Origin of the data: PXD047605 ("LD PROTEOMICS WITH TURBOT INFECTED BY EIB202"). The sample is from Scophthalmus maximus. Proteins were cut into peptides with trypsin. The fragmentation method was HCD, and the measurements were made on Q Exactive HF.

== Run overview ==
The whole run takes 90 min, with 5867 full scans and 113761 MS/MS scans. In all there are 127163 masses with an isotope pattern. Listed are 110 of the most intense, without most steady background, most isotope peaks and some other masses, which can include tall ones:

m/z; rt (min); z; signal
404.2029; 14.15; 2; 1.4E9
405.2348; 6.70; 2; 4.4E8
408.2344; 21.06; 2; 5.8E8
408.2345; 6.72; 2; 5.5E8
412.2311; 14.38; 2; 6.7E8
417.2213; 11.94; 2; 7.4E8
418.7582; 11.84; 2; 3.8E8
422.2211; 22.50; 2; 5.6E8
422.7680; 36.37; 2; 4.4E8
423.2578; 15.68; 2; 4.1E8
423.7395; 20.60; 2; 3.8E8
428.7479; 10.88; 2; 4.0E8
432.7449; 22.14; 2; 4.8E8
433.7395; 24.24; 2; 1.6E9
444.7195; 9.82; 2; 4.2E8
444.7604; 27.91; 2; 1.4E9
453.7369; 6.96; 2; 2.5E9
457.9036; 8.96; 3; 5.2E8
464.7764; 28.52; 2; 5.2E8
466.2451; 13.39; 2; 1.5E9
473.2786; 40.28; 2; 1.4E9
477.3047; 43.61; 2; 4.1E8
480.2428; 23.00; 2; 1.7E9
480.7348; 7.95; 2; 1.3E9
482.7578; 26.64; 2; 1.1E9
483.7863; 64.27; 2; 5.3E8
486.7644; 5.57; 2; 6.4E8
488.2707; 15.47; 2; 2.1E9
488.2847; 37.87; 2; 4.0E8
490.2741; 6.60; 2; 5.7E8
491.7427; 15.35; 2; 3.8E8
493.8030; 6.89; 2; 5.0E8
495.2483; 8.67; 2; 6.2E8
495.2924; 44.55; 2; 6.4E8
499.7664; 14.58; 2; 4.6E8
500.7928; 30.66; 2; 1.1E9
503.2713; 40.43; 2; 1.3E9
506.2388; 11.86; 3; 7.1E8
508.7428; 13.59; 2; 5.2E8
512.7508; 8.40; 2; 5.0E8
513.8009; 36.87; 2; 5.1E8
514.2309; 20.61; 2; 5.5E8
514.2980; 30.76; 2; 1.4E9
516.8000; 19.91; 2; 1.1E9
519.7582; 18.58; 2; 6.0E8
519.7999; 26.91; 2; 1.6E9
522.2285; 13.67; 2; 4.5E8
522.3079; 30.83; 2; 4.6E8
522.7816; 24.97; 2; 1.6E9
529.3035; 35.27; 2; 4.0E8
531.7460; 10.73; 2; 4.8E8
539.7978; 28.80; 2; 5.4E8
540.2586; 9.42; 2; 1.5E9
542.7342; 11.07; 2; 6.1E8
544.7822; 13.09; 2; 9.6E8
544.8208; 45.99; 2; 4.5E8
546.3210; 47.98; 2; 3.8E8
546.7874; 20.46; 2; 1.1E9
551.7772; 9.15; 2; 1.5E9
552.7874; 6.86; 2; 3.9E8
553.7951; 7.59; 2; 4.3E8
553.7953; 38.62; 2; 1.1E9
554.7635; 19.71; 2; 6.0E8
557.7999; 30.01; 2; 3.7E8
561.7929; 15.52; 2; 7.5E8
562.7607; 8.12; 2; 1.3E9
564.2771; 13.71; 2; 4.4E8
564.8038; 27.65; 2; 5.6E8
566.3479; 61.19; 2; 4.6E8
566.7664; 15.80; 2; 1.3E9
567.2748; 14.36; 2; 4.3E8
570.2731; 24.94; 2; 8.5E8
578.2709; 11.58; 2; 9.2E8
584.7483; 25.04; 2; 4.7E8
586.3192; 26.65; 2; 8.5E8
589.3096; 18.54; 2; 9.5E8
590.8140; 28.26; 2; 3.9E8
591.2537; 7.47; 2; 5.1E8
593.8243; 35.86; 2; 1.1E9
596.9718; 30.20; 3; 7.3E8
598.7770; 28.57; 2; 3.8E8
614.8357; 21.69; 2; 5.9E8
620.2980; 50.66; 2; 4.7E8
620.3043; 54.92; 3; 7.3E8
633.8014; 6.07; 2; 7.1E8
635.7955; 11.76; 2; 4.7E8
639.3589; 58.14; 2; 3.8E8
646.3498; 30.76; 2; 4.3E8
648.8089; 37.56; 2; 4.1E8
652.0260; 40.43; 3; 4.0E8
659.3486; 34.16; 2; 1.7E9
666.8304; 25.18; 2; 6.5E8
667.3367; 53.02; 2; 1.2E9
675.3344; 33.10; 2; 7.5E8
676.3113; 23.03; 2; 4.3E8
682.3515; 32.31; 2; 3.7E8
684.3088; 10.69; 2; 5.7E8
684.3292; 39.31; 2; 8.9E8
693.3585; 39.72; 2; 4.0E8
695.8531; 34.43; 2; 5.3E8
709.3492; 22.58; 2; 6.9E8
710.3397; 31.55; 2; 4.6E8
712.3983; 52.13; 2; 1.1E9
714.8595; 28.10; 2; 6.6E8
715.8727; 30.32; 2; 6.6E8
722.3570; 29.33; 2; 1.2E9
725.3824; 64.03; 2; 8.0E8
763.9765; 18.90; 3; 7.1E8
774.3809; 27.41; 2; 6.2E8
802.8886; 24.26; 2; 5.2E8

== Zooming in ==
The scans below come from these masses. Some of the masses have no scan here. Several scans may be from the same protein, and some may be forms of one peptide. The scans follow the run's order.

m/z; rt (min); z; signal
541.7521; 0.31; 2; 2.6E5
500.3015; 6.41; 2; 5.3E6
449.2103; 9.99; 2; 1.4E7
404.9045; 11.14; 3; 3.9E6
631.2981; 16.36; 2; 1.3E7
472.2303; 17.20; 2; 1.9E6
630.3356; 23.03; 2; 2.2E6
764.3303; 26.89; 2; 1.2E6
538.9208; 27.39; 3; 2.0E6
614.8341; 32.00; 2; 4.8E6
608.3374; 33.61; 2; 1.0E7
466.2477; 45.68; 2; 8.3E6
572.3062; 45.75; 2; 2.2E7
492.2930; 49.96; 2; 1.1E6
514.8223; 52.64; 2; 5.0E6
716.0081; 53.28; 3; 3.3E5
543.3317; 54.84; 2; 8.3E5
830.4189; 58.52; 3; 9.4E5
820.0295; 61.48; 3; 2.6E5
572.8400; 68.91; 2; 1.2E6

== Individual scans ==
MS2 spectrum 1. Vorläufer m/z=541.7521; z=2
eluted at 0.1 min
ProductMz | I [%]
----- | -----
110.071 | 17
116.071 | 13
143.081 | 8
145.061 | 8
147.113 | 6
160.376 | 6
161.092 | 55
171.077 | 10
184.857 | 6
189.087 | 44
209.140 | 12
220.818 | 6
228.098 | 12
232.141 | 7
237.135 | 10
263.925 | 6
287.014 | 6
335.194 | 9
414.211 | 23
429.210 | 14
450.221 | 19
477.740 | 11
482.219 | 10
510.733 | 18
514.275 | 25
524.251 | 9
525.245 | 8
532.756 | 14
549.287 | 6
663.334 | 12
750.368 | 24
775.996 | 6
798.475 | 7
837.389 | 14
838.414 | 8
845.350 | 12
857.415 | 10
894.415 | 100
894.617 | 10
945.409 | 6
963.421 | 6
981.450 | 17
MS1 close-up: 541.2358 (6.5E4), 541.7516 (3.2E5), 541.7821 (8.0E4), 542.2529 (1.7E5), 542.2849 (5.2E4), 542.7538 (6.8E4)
Best candidate: TSGSSNVDTSK
Conf.: 99%
Matched peaks: SG internal 145.06, y1+ 147.11, a2+ 161.09, b2-H2O+ 171.08, b2+ 189.09, b3-H2O+ 228.10, y3+ 335.19, y4+ 450.22, y10-H2O++ 482.22, precursor-H2O++ 532.76, y5+ 549.29, y6+ 663.33, y7+ 750.37, y8+ 837.39, y9+ 894.42, y10+ 981.45

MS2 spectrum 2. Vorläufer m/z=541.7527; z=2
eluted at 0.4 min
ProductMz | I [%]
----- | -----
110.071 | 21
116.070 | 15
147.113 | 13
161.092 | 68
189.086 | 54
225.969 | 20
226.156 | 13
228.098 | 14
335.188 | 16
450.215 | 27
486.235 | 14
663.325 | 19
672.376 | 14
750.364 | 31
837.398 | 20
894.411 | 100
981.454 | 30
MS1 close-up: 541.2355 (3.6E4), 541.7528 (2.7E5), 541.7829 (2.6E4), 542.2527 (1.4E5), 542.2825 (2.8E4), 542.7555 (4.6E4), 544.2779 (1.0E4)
Same precursor as scan 1 and at about the same time. The peaks in common include that scan's y1+, y3+, y4+, y6+, y7+, y8+, y9+ and y10+.
Best candidate: TSGSSNVDTSK
Conf.: 99%
Matched peaks: y1+ 147.11, a2+ 161.09, b2+ 189.09, b3-H2O+ 228.10, y3+ 335.19, y4+ 450.22, y6+ 663.33, y7+ 750.36, y8+ 837.40, y9+ 894.41, y10+ 981.45

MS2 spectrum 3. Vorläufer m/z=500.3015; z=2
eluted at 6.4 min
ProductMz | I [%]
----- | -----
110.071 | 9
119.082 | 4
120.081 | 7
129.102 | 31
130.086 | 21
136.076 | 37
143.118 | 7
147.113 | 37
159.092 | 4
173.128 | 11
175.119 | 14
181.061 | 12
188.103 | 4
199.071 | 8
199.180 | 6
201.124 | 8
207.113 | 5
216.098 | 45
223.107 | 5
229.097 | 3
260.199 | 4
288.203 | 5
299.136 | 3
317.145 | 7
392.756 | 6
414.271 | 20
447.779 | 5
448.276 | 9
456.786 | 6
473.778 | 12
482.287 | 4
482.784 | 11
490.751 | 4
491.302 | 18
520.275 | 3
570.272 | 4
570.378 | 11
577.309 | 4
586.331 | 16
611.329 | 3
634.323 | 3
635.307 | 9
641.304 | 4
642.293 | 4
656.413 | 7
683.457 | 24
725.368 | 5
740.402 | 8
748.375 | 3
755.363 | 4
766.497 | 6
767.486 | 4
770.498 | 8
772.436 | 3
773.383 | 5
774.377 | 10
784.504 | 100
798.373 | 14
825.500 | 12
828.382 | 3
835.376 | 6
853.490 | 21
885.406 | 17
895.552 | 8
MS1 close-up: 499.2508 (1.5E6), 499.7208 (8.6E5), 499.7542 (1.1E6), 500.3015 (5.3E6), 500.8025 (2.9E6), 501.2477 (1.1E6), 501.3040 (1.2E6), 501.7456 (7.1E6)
Best candidate: SQTLRPGIK
Conf.: 99%
Matched peaks: y1-H2O+ 129.10, y1-NH3+ 130.09, y1+ 147.11, a2+ 188.10, b2-NH3+ 199.07, b2+ 216.10, y2+ 260.20, b3-H2O+ 299.14, b3+ 317.15, y7++ 392.76, y4+ 414.27, y8-H2O++ 447.78, y8-NH3++ 448.28, y8++ 456.79, y5+ 570.38, b5+ 586.33, y6+ 683.46, b7+ 740.40, y7-H2O+ 766.50, y7+ 784.50, a8+ 825.50, b8+ 853.49

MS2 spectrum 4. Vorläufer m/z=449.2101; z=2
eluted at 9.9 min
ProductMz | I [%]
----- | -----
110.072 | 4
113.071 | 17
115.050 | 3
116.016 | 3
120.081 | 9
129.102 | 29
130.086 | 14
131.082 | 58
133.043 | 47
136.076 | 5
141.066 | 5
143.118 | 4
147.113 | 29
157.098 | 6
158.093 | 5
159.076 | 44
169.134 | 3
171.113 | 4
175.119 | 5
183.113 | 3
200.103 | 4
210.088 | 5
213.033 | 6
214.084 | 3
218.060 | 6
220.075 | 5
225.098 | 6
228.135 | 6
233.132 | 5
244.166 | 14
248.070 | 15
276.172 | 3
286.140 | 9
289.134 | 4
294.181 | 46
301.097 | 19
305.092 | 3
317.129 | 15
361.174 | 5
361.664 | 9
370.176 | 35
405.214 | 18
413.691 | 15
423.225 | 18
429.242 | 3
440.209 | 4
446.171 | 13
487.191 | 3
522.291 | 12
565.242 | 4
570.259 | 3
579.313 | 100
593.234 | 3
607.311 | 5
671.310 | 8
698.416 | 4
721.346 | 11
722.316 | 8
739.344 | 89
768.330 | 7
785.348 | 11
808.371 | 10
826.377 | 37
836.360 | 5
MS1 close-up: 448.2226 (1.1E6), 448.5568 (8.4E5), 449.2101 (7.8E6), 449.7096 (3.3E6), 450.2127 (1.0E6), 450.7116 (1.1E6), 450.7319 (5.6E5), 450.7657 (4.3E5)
Best candidate: ASC[Carbamidomethyl]GVEFK
Conf.: 99%
Matched peaks: Imm-F 120.08, y1-H2O+ 129.10, y1-NH3+ 130.09, a2+ 131.08, Imm-C(cam) 133.04, b2-H2O+ 141.07, y1+ 147.11, GV internal 157.10, b2+ 159.08, C[Carbamidomethyl]G internal 218.06, SC[Carbamidomethyl]-CO internal 220.08, SC[Carbamidomethyl] internal 248.07, y2-H2O+ 276.17, GVE internal 286.14, y2+ 294.18, b3-H2O+ 301.10, SC[Carbamidomethyl]G internal 305.09, C[Carbamidomethyl]GV internal 317.13, y6-H2O++ 361.17, y6-NH3++ 361.66, y6++ 370.18, y3-H2O+ 405.21, y7++ 413.69, y3+ 423.23, precursor-H2O++ 440.21, C[Carbamidomethyl]GVE internal 446.17, y4+ 522.29, y5+ 579.31, y6-NH3+ 722.32, y6+ 739.34, y7-H2O+ 808.37, y7+ 826.38

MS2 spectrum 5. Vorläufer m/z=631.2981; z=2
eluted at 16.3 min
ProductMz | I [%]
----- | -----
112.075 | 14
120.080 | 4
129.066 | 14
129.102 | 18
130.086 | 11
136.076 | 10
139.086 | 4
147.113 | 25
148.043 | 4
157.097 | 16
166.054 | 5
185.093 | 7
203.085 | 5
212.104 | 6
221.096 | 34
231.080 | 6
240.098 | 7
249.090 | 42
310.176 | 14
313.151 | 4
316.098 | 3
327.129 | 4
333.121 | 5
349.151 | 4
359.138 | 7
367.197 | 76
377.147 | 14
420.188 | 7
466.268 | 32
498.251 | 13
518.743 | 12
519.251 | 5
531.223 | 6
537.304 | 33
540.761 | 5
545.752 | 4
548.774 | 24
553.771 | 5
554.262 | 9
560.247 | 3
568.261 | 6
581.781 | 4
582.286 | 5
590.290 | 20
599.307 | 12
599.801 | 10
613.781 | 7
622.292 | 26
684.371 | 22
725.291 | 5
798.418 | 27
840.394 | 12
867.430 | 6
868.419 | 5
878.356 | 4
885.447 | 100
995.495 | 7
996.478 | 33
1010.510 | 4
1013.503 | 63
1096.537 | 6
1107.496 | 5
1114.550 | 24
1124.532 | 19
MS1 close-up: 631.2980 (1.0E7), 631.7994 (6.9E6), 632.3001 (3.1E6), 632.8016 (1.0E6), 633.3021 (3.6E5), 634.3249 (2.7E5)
Best candidate: M[Oxidation]TQSNFAVGYK
Conf.: 99%
Matched peaks: Imm-F 120.08, y1-H2O+ 129.10, y1-NH3+ 130.09, Imm-Y 136.08, y1+ 147.11, VG internal 157.10, b2-CH4SO+ 185.09, a2+ 221.10, b2-H2O+ 231.08, b2+ 249.09, y2+ 310.18, b3-CH4SO+ 313.15, a3+ 349.15, b3-H2O+ 359.14, y3+ 367.20, b3+ 377.15, SNFA internal 420.19, y4+ 466.27, y9-H2O++ 498.25, y5+ 537.30, y10-H2O++ 548.77, precursor-H2O++ 622.29, y6+ 684.37, b6+ 725.29, y7+ 798.42, y8-H2O+ 867.43, y8-NH3+ 868.42, y8+ 885.45, y9-H2O+ 995.50, y9-NH3+ 996.48, y9+ 1013.50, y10-H2O+ 1096.54, y10+ 1114.55

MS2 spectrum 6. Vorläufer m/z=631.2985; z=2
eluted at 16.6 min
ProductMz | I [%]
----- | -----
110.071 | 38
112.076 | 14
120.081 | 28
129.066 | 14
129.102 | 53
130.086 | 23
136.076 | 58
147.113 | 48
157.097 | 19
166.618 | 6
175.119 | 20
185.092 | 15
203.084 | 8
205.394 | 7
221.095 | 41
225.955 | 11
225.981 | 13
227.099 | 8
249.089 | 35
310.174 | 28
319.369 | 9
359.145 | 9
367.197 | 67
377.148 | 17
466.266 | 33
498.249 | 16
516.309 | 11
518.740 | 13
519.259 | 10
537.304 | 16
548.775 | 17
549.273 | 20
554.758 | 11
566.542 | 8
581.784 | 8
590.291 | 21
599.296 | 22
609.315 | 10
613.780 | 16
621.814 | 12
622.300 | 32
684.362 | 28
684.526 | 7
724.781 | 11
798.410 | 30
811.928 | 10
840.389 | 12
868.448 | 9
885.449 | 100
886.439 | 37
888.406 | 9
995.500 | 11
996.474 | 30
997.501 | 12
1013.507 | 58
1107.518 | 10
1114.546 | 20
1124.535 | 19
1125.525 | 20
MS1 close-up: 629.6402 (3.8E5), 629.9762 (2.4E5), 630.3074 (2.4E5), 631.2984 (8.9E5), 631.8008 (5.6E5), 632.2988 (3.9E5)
The same precursor as scan 5 and at about the same time. Shared peaks include scan 5's y3+, y4+, y5+, y6+, y7+, y8+, y9+ and y10+.
Best candidate: M[Oxidation]TQSNFAVGYK
Conf.: 99%
Matched peaks: Imm-F 120.08, y1-H2O+ 129.10, y1-NH3+ 130.09, Imm-Y 136.08, y1+ 147.11, VG internal 157.10, b2-CH4SO+ 185.09, a2+ 221.10, b2+ 249.09, y2+ 310.17, b3-H2O+ 359.15, y3+ 367.20, b3+ 377.15, y4+ 466.27, y9-H2O++ 498.25, y5+ 537.30, y10-H2O++ 548.78, y10-NH3++ 549.27, precursor-CH4SO++ 599.30, precursor-H2O++ 622.30, y6+ 684.36, y7+ 798.41, y8+ 885.45, y9-H2O+ 995.50, y9-NH3+ 996.47, y9+ 1013.51, y10+ 1114.55

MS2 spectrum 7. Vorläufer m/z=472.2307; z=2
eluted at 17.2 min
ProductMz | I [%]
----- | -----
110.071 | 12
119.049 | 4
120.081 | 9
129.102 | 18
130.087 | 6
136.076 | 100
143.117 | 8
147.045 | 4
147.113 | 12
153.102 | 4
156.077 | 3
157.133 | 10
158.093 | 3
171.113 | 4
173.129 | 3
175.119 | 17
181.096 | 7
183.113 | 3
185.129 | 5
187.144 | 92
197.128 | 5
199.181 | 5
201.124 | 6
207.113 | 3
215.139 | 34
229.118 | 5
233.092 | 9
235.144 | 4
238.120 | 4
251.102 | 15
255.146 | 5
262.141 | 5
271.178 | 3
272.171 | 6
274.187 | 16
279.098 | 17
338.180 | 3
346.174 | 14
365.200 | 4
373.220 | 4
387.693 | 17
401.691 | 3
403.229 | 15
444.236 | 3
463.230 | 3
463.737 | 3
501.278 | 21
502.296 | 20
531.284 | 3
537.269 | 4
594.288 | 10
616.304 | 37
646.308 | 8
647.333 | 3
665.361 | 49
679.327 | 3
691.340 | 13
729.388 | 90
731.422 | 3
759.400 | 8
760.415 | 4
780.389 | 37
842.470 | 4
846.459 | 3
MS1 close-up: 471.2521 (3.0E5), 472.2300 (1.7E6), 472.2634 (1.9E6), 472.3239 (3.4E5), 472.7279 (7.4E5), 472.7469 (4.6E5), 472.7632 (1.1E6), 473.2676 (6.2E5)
Best candidate: YDYVEVR
Conf.: 99%
Matched peaks: Imm-Y 136.08, y1-NH3+ 158.09, y1+ 175.12, a2+ 251.10, y2+ 274.19, b2+ 279.10, y3+ 403.23, y4+ 502.30, y5+ 665.36, y6+ 780.39
Looks chimeric with: TLLDQTPR, charge 2, m/z 472.27; its peaks: b2+ 215.14, y2+ 272.17, y3+ 373.22, y4+ 501.28, y5+ 616.30, y6+ 729.39, y7+ 842.47

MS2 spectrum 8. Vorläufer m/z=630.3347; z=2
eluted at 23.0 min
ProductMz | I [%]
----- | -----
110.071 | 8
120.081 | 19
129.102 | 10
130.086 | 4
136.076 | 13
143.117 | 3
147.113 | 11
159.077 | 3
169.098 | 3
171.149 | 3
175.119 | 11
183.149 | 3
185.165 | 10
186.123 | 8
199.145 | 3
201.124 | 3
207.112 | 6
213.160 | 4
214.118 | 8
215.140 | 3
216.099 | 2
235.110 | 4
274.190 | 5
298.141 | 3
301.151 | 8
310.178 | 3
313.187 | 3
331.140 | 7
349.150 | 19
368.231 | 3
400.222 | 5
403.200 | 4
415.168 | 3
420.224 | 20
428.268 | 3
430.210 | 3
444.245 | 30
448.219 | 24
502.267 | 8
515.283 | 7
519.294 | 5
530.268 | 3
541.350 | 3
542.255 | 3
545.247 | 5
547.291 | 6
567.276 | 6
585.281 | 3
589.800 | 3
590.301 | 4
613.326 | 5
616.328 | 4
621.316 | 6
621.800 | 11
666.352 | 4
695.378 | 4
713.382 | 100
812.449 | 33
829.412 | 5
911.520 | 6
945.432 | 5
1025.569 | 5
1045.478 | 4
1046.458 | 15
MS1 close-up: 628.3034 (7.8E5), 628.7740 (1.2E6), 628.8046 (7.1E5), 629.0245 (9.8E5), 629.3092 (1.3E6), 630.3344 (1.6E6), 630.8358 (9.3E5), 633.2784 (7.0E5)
Best candidate: FSNVVPTAPAEK
Conf.: 99%
Matched peaks: Imm-F 120.08, y1-H2O+ 129.10, y1-NH3+ 130.09, y1+ 147.11, AP internal 169.10, VV-CO internal 171.15, NV-CO internal 186.12, VV internal 199.15, a2+ 207.11, NV internal 214.12, b2+ 235.11, PAE internal 298.14, SNV internal 301.15, NVV internal 313.19, b3-H2O+ 331.14, b3+ 349.15, SNVV internal 400.22, a4+ 420.22, b4-H2O+ 430.21, y4+ 444.25, b4+ 448.22, y5+ 515.28, a5+ 519.29, b5+ 547.29, PTAPAE internal 567.28, y6+ 616.33, y7-H2O+ 695.38, y7+ 713.38, y8+ 812.45, y9+ 911.52, y10+ 1025.57

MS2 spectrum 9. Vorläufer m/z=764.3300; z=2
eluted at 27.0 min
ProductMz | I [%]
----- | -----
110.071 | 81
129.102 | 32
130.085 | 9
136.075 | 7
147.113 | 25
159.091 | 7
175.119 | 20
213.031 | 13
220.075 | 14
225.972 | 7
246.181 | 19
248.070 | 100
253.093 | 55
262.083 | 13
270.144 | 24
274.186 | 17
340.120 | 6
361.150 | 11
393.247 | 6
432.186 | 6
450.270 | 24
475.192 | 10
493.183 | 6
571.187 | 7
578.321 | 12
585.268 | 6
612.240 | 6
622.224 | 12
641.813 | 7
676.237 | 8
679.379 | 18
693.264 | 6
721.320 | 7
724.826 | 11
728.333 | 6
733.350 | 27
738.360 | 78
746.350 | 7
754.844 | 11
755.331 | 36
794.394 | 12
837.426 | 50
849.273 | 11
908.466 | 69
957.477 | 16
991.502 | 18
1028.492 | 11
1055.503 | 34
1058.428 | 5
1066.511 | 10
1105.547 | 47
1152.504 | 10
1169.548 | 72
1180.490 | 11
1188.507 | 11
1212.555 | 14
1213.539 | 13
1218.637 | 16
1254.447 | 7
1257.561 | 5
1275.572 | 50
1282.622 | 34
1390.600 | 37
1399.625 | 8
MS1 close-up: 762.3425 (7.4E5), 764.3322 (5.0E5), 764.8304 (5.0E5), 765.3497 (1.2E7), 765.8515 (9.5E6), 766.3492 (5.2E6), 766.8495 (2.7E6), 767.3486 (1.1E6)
Best candidate: HDSC[Carbamidomethyl]AYDYLEVR
Conf.: 99%
Matched peaks: Imm-H 110.07, Imm-Y 136.08, y1+ 175.12, b2+ 253.09, y2+ 274.19, b3+ 340.12, b5+ 571.19, y5+ 679.38, precursor-H2O++ 755.33, y6+ 794.39, b7+ 849.27, y7+ 957.48, y8+ 1028.49, y10-H2O+ 1257.56, y10+ 1275.57, y11+ 1390.60

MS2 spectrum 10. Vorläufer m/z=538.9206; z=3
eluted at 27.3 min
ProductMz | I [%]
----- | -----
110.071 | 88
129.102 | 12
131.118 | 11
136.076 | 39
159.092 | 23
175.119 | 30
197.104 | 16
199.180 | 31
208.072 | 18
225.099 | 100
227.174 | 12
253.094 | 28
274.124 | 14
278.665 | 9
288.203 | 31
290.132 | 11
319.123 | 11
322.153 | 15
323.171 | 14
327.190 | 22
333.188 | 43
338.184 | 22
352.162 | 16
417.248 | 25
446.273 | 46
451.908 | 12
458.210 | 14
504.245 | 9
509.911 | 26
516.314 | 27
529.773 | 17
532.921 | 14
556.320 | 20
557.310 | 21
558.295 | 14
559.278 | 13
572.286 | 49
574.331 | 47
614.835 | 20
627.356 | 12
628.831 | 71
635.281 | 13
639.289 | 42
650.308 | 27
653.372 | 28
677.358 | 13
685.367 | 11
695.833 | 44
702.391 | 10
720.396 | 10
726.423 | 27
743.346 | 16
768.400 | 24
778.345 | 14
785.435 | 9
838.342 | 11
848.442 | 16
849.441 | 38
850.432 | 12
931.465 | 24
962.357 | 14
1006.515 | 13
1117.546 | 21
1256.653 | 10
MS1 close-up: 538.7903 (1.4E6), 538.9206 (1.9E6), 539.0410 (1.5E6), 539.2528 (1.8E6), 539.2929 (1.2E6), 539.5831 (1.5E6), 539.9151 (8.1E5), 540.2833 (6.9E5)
Best candidate: SHLC[Carbamidomethyl]WYDHVEIR
Conf.: 99%
Matched peaks: Imm-H 110.07, Imm-Y 136.08, Imm-W 159.09, y1+ 175.12, a2+ 197.10, b2+ 225.10, LC[Carbamidomethyl] internal 274.12, y2+ 288.20, y5++ 327.19, b3+ 338.18, y3+ 417.25, y11+++ 509.91, y4+ 516.31, precursor-H2O+++ 532.92, y8++ 559.28, y9++ 639.29, y5+ 653.37, y10++ 695.83, y6+ 768.40, y7+ 931.47, y8+ 1117.55
Looks chimeric with: DHVYLQLHHLPPQQLASR, charge 4, m/z 538.79; its peaks: b2+ 253.09, y3+ 333.19, b3+ 352.16, y4+ 446.27, y5+ 574.33, y6+ 702.39, b8+ 1006.52, b10+ 1256.65

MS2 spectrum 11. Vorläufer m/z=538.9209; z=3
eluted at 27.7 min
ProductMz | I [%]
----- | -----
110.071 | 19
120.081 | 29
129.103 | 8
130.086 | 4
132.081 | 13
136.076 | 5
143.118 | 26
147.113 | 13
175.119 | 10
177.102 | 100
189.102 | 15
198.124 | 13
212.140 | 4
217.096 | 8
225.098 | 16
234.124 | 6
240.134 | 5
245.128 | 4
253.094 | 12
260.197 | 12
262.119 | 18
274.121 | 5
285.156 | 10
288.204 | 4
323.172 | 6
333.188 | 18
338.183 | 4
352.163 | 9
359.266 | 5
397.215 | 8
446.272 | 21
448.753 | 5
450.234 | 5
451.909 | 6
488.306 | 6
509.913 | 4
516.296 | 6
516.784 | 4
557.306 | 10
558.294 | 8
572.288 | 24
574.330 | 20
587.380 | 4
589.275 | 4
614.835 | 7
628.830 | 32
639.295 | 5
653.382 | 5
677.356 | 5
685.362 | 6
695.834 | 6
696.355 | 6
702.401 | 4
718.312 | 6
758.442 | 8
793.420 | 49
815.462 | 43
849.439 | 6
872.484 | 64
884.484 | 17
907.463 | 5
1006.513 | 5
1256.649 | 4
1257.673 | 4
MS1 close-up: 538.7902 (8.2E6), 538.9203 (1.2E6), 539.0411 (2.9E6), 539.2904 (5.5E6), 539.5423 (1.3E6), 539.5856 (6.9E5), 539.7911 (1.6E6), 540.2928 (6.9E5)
The same precursor as scan 10 and at about the same time. The peaks in common include scan 10's b2+, b3+, y1+, y2+, y5+, y9++, y10++ and y11+++.
Best candidate: SHLC[Carbamidomethyl]WYDHVEIR
Conf.: 90%
Matched peaks: Imm-H 110.07, Imm-Y 136.08, y1+ 175.12, b2+ 225.10, y2+ 288.20, b3+ 338.18, y11+++ 509.91, y9++ 639.30, y5+ 653.38, y10++ 695.83
Looks chimeric with: DHVYLQLHHLPPQQLASR, charge 4, m/z 538.79; its peaks: b2+ 253.09, y3+ 333.19, b3+ 352.16, y4+ 446.27, y5+ 574.33, b8+ 1006.51, b10+ 1256.65

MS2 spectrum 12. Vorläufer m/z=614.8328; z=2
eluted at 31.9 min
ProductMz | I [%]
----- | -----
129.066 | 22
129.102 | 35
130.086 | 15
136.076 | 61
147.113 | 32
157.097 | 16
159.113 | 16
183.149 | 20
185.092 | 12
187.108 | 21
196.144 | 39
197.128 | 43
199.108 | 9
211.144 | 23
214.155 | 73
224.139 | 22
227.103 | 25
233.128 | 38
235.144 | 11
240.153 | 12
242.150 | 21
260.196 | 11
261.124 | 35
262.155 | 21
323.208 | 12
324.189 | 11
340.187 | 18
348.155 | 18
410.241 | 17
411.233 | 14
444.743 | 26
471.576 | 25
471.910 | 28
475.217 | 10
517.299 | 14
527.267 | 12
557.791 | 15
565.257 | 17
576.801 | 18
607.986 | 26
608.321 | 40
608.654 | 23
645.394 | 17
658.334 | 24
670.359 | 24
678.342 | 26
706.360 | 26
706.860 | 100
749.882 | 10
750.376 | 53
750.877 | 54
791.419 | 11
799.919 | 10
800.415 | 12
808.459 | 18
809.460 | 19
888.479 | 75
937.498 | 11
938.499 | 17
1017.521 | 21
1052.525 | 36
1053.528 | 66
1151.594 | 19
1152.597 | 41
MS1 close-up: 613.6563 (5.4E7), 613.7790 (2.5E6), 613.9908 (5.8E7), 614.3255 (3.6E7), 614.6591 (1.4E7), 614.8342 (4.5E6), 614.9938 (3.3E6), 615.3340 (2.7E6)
Best candidate: LPEPIISTDSR isolated at M+1
Conf.: 99%
Matched peaks: a2+ 183.15, b2+ 211.14, b3+ 340.19, y8++ 444.74, y10++ 557.79, y5+ 565.26, b6-H2O+ 645.39, y6+ 678.34, y7+ 791.42, y8+ 888.48, y9+ 1017.52

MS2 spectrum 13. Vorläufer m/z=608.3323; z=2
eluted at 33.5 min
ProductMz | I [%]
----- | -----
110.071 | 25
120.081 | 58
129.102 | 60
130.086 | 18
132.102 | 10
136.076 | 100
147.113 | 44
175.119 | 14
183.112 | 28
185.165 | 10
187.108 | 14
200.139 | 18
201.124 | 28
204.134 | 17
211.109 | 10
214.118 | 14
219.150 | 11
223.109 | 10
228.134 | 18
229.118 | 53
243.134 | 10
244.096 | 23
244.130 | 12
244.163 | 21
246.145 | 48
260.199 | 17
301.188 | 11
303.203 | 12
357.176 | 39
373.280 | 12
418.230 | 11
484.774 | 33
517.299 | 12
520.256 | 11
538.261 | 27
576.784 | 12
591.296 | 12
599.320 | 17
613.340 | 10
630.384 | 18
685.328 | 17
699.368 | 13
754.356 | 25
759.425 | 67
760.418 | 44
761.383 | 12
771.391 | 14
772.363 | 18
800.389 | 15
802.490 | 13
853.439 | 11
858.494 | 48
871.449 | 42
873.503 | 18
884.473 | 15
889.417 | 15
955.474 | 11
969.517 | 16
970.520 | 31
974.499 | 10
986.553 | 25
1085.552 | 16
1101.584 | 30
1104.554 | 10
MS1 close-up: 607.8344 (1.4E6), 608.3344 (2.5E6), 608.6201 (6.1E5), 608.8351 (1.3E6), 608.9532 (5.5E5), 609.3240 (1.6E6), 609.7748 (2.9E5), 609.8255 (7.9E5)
Best candidate: VNDKLETAVNL
Conf.: 99%
Matched peaks: y1+ 132.10, b2+ 214.12, y2-H2O+ 228.13, y2-NH3+ 229.12, y2+ 246.15, y5+ 517.30, b6+ 699.37, y7+ 759.43, b8-H2O+ 853.44, b8+ 871.45, b9+ 970.52

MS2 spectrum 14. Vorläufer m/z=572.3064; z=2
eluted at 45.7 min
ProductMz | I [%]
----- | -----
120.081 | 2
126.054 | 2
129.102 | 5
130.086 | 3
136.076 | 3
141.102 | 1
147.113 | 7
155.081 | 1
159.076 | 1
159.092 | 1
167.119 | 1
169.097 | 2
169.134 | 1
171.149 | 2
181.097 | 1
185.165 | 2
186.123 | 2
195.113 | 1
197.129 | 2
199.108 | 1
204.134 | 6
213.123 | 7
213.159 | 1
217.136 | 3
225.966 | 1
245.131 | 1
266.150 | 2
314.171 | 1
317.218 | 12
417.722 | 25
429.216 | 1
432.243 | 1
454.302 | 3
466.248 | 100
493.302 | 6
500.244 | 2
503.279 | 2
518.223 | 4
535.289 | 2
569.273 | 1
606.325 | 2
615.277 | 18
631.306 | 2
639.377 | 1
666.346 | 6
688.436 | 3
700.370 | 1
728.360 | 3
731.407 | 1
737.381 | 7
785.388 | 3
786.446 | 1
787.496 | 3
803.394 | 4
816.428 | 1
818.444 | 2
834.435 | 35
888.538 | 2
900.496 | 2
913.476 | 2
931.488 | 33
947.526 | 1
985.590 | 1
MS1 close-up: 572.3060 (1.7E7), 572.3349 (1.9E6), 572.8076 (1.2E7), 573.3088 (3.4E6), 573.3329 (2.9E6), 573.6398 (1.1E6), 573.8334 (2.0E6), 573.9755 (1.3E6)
Best candidate: [Acetyl]-AVPPAYADLGK
Conf.: 99%
Matched peaks: y1-H2O+ 129.10, y1-NH3+ 130.09, Imm-Y 136.08, PA-CO internal 141.10, y1+ 147.11, PA internal 169.10, VP-CO internal 169.13, y2-H2O+ 186.12, b2-H2O+ 195.11, VP internal 197.13, y2+ 204.13, b2+ 213.12, PPA internal 266.15, y3+ 317.22, y8++ 417.72, PPAY internal 429.22, y4+ 432.24, y9++ 466.25, y5+ 503.28, PAYAD internal 518.22, PPAYAD internal 615.28, PAYADL internal 631.31, y6+ 666.35, y7+ 737.38, y8-H2O+ 816.43, y8+ 834.44, y9-H2O+ 913.48, y9+ 931.49

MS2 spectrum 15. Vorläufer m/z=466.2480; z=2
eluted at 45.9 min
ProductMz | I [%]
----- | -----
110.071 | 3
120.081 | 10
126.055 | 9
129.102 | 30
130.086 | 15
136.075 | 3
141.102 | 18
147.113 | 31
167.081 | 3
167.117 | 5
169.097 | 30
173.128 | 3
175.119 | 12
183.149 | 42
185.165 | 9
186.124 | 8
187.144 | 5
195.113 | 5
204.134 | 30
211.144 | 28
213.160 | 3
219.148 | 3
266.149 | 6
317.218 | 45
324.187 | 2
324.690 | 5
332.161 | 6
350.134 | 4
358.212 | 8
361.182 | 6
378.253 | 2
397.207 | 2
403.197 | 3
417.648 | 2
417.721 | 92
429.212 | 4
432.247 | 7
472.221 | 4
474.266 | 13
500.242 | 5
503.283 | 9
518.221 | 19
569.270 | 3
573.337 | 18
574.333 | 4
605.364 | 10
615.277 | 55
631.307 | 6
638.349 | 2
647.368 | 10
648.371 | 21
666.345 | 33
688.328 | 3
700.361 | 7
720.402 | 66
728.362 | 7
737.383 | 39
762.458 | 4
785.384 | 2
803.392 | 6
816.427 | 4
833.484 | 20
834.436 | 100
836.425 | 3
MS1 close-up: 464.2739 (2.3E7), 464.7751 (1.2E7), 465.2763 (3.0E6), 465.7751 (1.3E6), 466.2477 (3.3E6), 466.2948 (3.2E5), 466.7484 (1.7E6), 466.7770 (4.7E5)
Relative to scan 14, the neutral mass is about 212.12 Da lighter. Shared peaks include scan 14's y2+, y3+, y4+, y5+, y6+, y7+, y8+ and y8++.
Best candidate: PPAYADLGK
Conf.: 99%
Matched peaks: y1-H2O+ 129.10, y1-NH3+ 130.09, Imm-Y 136.08, PA-CO internal 141.10, y1+ 147.11, a2+ 167.12, PA internal 169.10, y2-H2O+ 186.12, b2+ 195.11, y2+ 204.13, b3+ 266.15, y3+ 317.22, PAY internal 332.16, YAD internal 350.13, PAYA internal 403.20, y8++ 417.72, b4+ 429.21, y4+ 432.25, y5+ 503.28, PAYAD internal 518.22, b6+ 615.28, PAYADL internal 631.31, y6+ 666.35, a7+ 700.36, b7+ 728.36, y7+ 737.38, b8+ 785.38, y8-H2O+ 816.43, y8+ 834.44

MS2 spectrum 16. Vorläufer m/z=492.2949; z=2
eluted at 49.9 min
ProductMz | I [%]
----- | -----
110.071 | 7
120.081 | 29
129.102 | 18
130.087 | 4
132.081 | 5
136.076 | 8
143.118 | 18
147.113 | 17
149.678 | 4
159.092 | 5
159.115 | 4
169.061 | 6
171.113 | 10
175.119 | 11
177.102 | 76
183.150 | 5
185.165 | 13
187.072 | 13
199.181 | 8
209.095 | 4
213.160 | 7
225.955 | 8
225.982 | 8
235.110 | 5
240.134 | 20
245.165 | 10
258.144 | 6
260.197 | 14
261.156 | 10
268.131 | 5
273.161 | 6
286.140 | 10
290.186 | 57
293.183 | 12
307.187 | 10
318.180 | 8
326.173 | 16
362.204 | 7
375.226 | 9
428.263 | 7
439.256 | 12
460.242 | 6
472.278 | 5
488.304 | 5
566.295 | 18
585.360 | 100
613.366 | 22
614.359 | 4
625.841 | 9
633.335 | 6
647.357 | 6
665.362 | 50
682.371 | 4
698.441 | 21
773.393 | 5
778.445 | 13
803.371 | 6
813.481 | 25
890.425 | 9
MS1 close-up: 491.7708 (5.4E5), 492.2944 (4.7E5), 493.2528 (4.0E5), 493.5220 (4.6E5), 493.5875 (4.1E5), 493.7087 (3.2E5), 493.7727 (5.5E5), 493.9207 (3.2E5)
Best candidate: EGVLPLDLK
Conf.: 98%
Matched peaks: y1-H2O+ 129.10, y1-NH3+ 130.09, y1+ 147.11, b2-H2O+ 169.06, b2+ 187.07, a3+ 258.14, y2+ 260.20, b3-H2O+ 268.13, b3+ 286.14, y5++ 293.18, PLD internal 326.17, y3+ 375.23, LPLD internal 439.26, y4+ 488.30, y5+ 585.36, y6+ 698.44

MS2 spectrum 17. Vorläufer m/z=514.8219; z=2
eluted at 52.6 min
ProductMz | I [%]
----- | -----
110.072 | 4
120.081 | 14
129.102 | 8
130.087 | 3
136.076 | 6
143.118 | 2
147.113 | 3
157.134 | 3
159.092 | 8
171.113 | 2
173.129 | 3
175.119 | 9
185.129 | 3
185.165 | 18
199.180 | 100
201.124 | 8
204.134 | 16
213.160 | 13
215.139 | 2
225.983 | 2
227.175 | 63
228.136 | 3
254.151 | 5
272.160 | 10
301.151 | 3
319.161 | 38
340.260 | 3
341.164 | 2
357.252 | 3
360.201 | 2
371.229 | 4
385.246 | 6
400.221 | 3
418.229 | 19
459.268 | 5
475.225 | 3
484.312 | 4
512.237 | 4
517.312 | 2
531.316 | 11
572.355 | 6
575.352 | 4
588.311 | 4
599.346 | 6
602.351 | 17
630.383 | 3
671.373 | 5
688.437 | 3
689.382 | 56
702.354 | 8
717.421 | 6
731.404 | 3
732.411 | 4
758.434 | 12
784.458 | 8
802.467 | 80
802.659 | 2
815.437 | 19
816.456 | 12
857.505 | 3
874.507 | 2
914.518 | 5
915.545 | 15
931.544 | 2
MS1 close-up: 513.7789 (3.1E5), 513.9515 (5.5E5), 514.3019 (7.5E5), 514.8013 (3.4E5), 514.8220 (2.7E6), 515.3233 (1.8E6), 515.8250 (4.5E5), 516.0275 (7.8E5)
Best candidate: LLLSALVDGK
Conf.: 99%
Matched peaks: y1-H2O+ 129.10, y1-NH3+ 130.09, y1+ 147.11, AL-CO internal 157.13, LS-CO internal 173.13, AL internal 185.13, LV-CO internal 185.17, a2+ 199.18, LS internal 201.12, y2+ 204.13, LV internal 213.16, b2+ 227.18, LSA-H2O internal 254.15, LSA internal 272.16, y3-H2O+ 301.15, y3+ 319.16, b3+ 340.26, SALV internal 371.23, LLSA internal 385.25, y4-H2O+ 400.22, y4+ 418.23, y5+ 531.32, y6+ 602.35, y7-H2O+ 671.37, y7+ 689.38, y8-H2O+ 784.46, y8+ 802.47, y9+ 915.55

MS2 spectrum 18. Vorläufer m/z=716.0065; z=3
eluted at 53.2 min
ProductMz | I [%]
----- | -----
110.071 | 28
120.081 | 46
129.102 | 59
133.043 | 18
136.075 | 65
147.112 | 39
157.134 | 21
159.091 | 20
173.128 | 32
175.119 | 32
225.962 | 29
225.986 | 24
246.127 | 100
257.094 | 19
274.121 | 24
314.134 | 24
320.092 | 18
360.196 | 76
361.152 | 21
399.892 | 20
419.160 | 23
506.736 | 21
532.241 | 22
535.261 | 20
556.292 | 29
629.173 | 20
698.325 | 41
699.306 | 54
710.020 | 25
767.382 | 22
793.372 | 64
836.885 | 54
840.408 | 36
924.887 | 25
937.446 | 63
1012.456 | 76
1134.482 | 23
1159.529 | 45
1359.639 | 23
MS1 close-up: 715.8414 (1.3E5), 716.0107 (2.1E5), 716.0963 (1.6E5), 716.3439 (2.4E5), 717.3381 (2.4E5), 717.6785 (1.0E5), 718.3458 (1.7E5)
Best candidate: C[Carbamidomethyl]ISISPESIFPNHELSC[Carbamidomethyl]R
Conf.: 99%
Matched peaks: Imm-H 110.07, Imm-F 120.08, a1+ 133.04, y1+ 175.12, a2+ 246.13, b2+ 274.12, SPE internal 314.13, b3+ 361.15, y8++ 506.74, y4+ 535.26, y13++ 793.37, y14++ 836.89, y8+ 1012.46, y9+ 1159.53, y11+ 1359.64

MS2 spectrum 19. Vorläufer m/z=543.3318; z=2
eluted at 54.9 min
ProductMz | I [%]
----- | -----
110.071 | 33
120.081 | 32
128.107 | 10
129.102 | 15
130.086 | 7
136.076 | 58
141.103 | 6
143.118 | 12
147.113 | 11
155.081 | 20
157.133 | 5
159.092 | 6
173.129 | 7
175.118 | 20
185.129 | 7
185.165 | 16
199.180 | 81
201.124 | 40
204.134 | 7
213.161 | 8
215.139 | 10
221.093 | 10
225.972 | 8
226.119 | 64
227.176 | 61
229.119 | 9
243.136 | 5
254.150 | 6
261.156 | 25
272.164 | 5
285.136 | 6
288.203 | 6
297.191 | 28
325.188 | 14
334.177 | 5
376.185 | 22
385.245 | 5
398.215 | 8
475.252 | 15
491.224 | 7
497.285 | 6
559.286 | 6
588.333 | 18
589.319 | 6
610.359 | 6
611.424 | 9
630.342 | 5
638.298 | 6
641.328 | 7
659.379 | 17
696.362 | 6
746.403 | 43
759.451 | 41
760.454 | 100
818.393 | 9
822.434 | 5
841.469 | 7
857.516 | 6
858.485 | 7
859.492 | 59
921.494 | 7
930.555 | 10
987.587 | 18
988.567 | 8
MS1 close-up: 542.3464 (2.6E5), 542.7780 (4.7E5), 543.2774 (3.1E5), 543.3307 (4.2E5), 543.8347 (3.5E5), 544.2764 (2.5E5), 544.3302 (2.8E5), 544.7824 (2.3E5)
Relative to scan 17, this peptide measures about 57.02 Da heavier. Recurring here: scan 17's b2+, y1+ and y2+. Moved by the same mass: that scan's y3+ to 376.19, y4+ to 475.25, y5+ to 588.33, y6+ to 659.38, y7+ to 746.40.
Best candidate: LLLSALVD[Carbamidomethyl]GK
Conf.: 65%
Also possible: something unlisted, probability 35%
Matched peaks: y1-H2O+ 129.10, y1-NH3+ 130.09, y1+ 147.11, a2+ 199.18, y2+ 204.13, b2+ 227.18, LSA-H2O internal 254.15, LSA internal 272.16, y3+ 376.19, LLSA internal 385.25, y4+ 475.25, y5+ 588.33, b6+ 611.42, y6+ 659.38, y7+ 746.40, y8-H2O+ 841.47, y8+ 859.49

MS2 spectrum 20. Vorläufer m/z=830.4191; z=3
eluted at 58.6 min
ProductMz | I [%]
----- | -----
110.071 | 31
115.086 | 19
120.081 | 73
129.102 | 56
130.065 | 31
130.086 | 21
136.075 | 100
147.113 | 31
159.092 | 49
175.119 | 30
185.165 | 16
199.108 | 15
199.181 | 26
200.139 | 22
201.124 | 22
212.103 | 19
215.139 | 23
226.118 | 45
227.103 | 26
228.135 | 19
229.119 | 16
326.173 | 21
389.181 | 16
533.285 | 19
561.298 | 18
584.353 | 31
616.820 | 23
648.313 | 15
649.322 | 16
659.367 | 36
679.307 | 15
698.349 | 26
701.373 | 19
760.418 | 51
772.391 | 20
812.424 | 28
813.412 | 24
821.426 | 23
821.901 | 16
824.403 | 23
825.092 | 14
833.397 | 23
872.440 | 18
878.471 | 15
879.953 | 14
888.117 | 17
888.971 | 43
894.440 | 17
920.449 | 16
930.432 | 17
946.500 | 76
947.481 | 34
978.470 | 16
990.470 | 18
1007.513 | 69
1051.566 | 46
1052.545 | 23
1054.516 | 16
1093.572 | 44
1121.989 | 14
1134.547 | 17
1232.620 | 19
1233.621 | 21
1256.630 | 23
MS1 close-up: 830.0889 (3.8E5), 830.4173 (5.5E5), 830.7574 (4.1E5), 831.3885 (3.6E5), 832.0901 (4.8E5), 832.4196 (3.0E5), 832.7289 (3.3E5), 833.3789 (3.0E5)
Best candidate: LLGEHISQEPQYFWTGVQDIK isolated at M+1
Conf.: 90%
Matched peaks: Imm-H 110.07, Imm-F 120.08, y1-H2O+ 129.10, y1-NH3+ 130.09, Imm-Y 136.08, y1+ 147.11, Imm-W 159.09, EP-CO internal 199.11, a2+ 199.18, VQ-CO internal 200.14, IS internal 201.12, PQ internal 226.12, EP internal 227.10, VQ internal 228.14, DI internal 229.12, PQY internal 389.18, b11++ 616.82, y6+ 659.37, b12++ 698.35, y7+ 760.42, precursor-NH3+++ 824.40, b8+ 878.47, y8+ 946.50, b9+ 1007.51, y9+ 1093.57, b11+ 1232.62, b11+ isotope 1233.62, y10+ 1256.63

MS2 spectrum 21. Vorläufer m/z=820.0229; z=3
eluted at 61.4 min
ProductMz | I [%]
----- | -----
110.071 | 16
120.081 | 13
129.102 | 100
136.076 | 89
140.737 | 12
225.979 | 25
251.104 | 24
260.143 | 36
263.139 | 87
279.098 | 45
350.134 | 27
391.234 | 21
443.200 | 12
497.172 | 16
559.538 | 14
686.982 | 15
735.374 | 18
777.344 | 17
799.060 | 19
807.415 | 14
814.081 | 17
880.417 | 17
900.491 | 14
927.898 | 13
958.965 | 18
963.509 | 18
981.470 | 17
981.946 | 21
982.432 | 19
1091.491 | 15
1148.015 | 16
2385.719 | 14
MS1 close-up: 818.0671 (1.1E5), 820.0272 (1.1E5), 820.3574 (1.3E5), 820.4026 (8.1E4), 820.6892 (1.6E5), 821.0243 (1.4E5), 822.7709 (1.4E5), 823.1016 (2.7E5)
Best candidate: unassigned

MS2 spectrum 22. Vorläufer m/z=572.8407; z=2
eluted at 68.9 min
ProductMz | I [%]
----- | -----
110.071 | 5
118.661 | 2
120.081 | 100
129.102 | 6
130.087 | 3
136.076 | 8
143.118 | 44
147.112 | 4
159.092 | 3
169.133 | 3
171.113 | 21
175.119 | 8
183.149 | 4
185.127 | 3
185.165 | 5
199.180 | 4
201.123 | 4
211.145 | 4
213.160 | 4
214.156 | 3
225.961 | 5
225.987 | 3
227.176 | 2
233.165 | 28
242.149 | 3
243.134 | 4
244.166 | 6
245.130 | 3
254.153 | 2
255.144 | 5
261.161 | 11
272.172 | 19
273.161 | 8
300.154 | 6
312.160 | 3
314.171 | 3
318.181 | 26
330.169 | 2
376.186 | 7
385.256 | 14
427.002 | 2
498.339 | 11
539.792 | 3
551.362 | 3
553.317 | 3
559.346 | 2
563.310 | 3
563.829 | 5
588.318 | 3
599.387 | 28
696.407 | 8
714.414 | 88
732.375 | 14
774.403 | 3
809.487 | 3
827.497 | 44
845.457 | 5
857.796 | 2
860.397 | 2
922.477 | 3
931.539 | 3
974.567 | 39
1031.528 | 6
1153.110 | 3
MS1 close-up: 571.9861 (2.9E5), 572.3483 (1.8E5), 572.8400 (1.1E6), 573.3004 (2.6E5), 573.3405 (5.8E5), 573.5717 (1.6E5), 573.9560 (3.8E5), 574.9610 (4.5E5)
Best candidate: GIFLDTILPR
Conf.: 99%
Matched peaks: Imm-F 120.08, a2+ 143.12, b2+ 171.11, y1+ 175.12, LP-CO internal 183.15, IL-CO internal 199.18, LP internal 211.15, IL internal 227.18, IF-CO internal 233.17, y2-NH3+ 255.14, IF internal 261.16, y2+ 272.17, b3+ 318.18, LDT internal 330.17, FLD internal 376.19, y3+ 385.26, y4+ 498.34, precursor-H2O++ 563.83, y5+ 599.39, y6-H2O+ 696.41, y6+ 714.41, y7-H2O+ 809.49, y7+ 827.50, y8+ 974.57

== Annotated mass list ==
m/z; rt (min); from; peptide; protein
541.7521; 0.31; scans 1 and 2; TSGSSNVDTSK; VDAC2
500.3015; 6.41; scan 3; SQTLRPGIK; VDAC2
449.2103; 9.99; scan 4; ASC[Carbamidomethyl]GVEFK; VDAC2
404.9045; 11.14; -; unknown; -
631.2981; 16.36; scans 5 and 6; M[Oxidation]TQSNFAVGYK; VDAC2
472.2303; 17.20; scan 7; YDYVEVR; Metalloendopeptidase (A0A6A4SH00)
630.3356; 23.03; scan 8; FSNVVPTAPAEK; Putative ribosomal RNA methyltransferase NOP2-like (A0A2U9AXL3)
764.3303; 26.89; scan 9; HDSC[Carbamidomethyl]AYDYLEVR; Metalloendopeptidase (A0A6A4SH00)
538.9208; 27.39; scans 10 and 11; SHLC[Carbamidomethyl]WYDHVEIR; Metalloendopeptidase (A0A6A4SH00)
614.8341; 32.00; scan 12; LPEPIISTDSR isolated at M+1; Metalloendopeptidase (A0A6A4SH00)
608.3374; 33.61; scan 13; VNDKLETAVNL; VDAC2
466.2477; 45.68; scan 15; PPAYADLGK; VDAC2
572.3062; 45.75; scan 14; [Acetyl]-AVPPAYADLGK; VDAC2
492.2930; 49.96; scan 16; EGVLPLDLK; Putative ribosomal RNA methyltransferase NOP2-like (A0A2U9AXL3)
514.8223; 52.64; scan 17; LLLSALVDGK; VDAC2
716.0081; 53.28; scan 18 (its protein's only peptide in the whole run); C[Carbamidomethyl]ISISPESIFPNHELSC[Carbamidomethyl]R; Putative lymphocyte antigen 75-like (A0A2U9BBW5) (rests on one peptide)
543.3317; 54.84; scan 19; LLLSALVD[Carbamidomethyl]GK (uncertain); VDAC2, if the peptide is right
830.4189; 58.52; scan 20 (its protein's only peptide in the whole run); LLGEHISQEPQYFWTGVQDIK isolated at M+1; Putative lymphocyte antigen 75-like (A0A2U9BBW5) (rests on one peptide)
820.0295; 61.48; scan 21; unknown; -
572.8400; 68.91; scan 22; GIFLDTILPR; Metalloendopeptidase (A0A6A4SH00)

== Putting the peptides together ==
- Scans 1, 2, 3, 4, 5, 6, 13, 14, 15 and 17: 8 peptides of Non-selective voltage-gated ion channel VDAC2 (VDAC2, A0A8D3BVJ4). These scans cover residues 72-82, 105-123, 234-244, 268-278 and 318-336 of its 353 residues. Scan 19 may belong here too.
- Scans 7, 9, 10, 11, 12 and 22: 5 peptides of Metalloendopeptidase (F2P81_013489, A0A6A4SH00). These scans cover residues 1044-1053, 1136-1147, 1165-1175, 1273-1284 and 1392-1398 of its 1732 residues.
- Scans 8 and 16: 2 peptides of Putative ribosomal RNA methyltransferase NOP2-like (SMAX5B_011711, A0A2U9AXL3). These scans cover residues 297-305 and 655-666 of its 809 residues.
- Scans 18 and 20: 2 peptides of Putative lymphocyte antigen 75-like (SMAX5B_012449, A0A2U9BBW5). These scans cover residues 2788-2808 and 3148-3165 of its 3983 residues.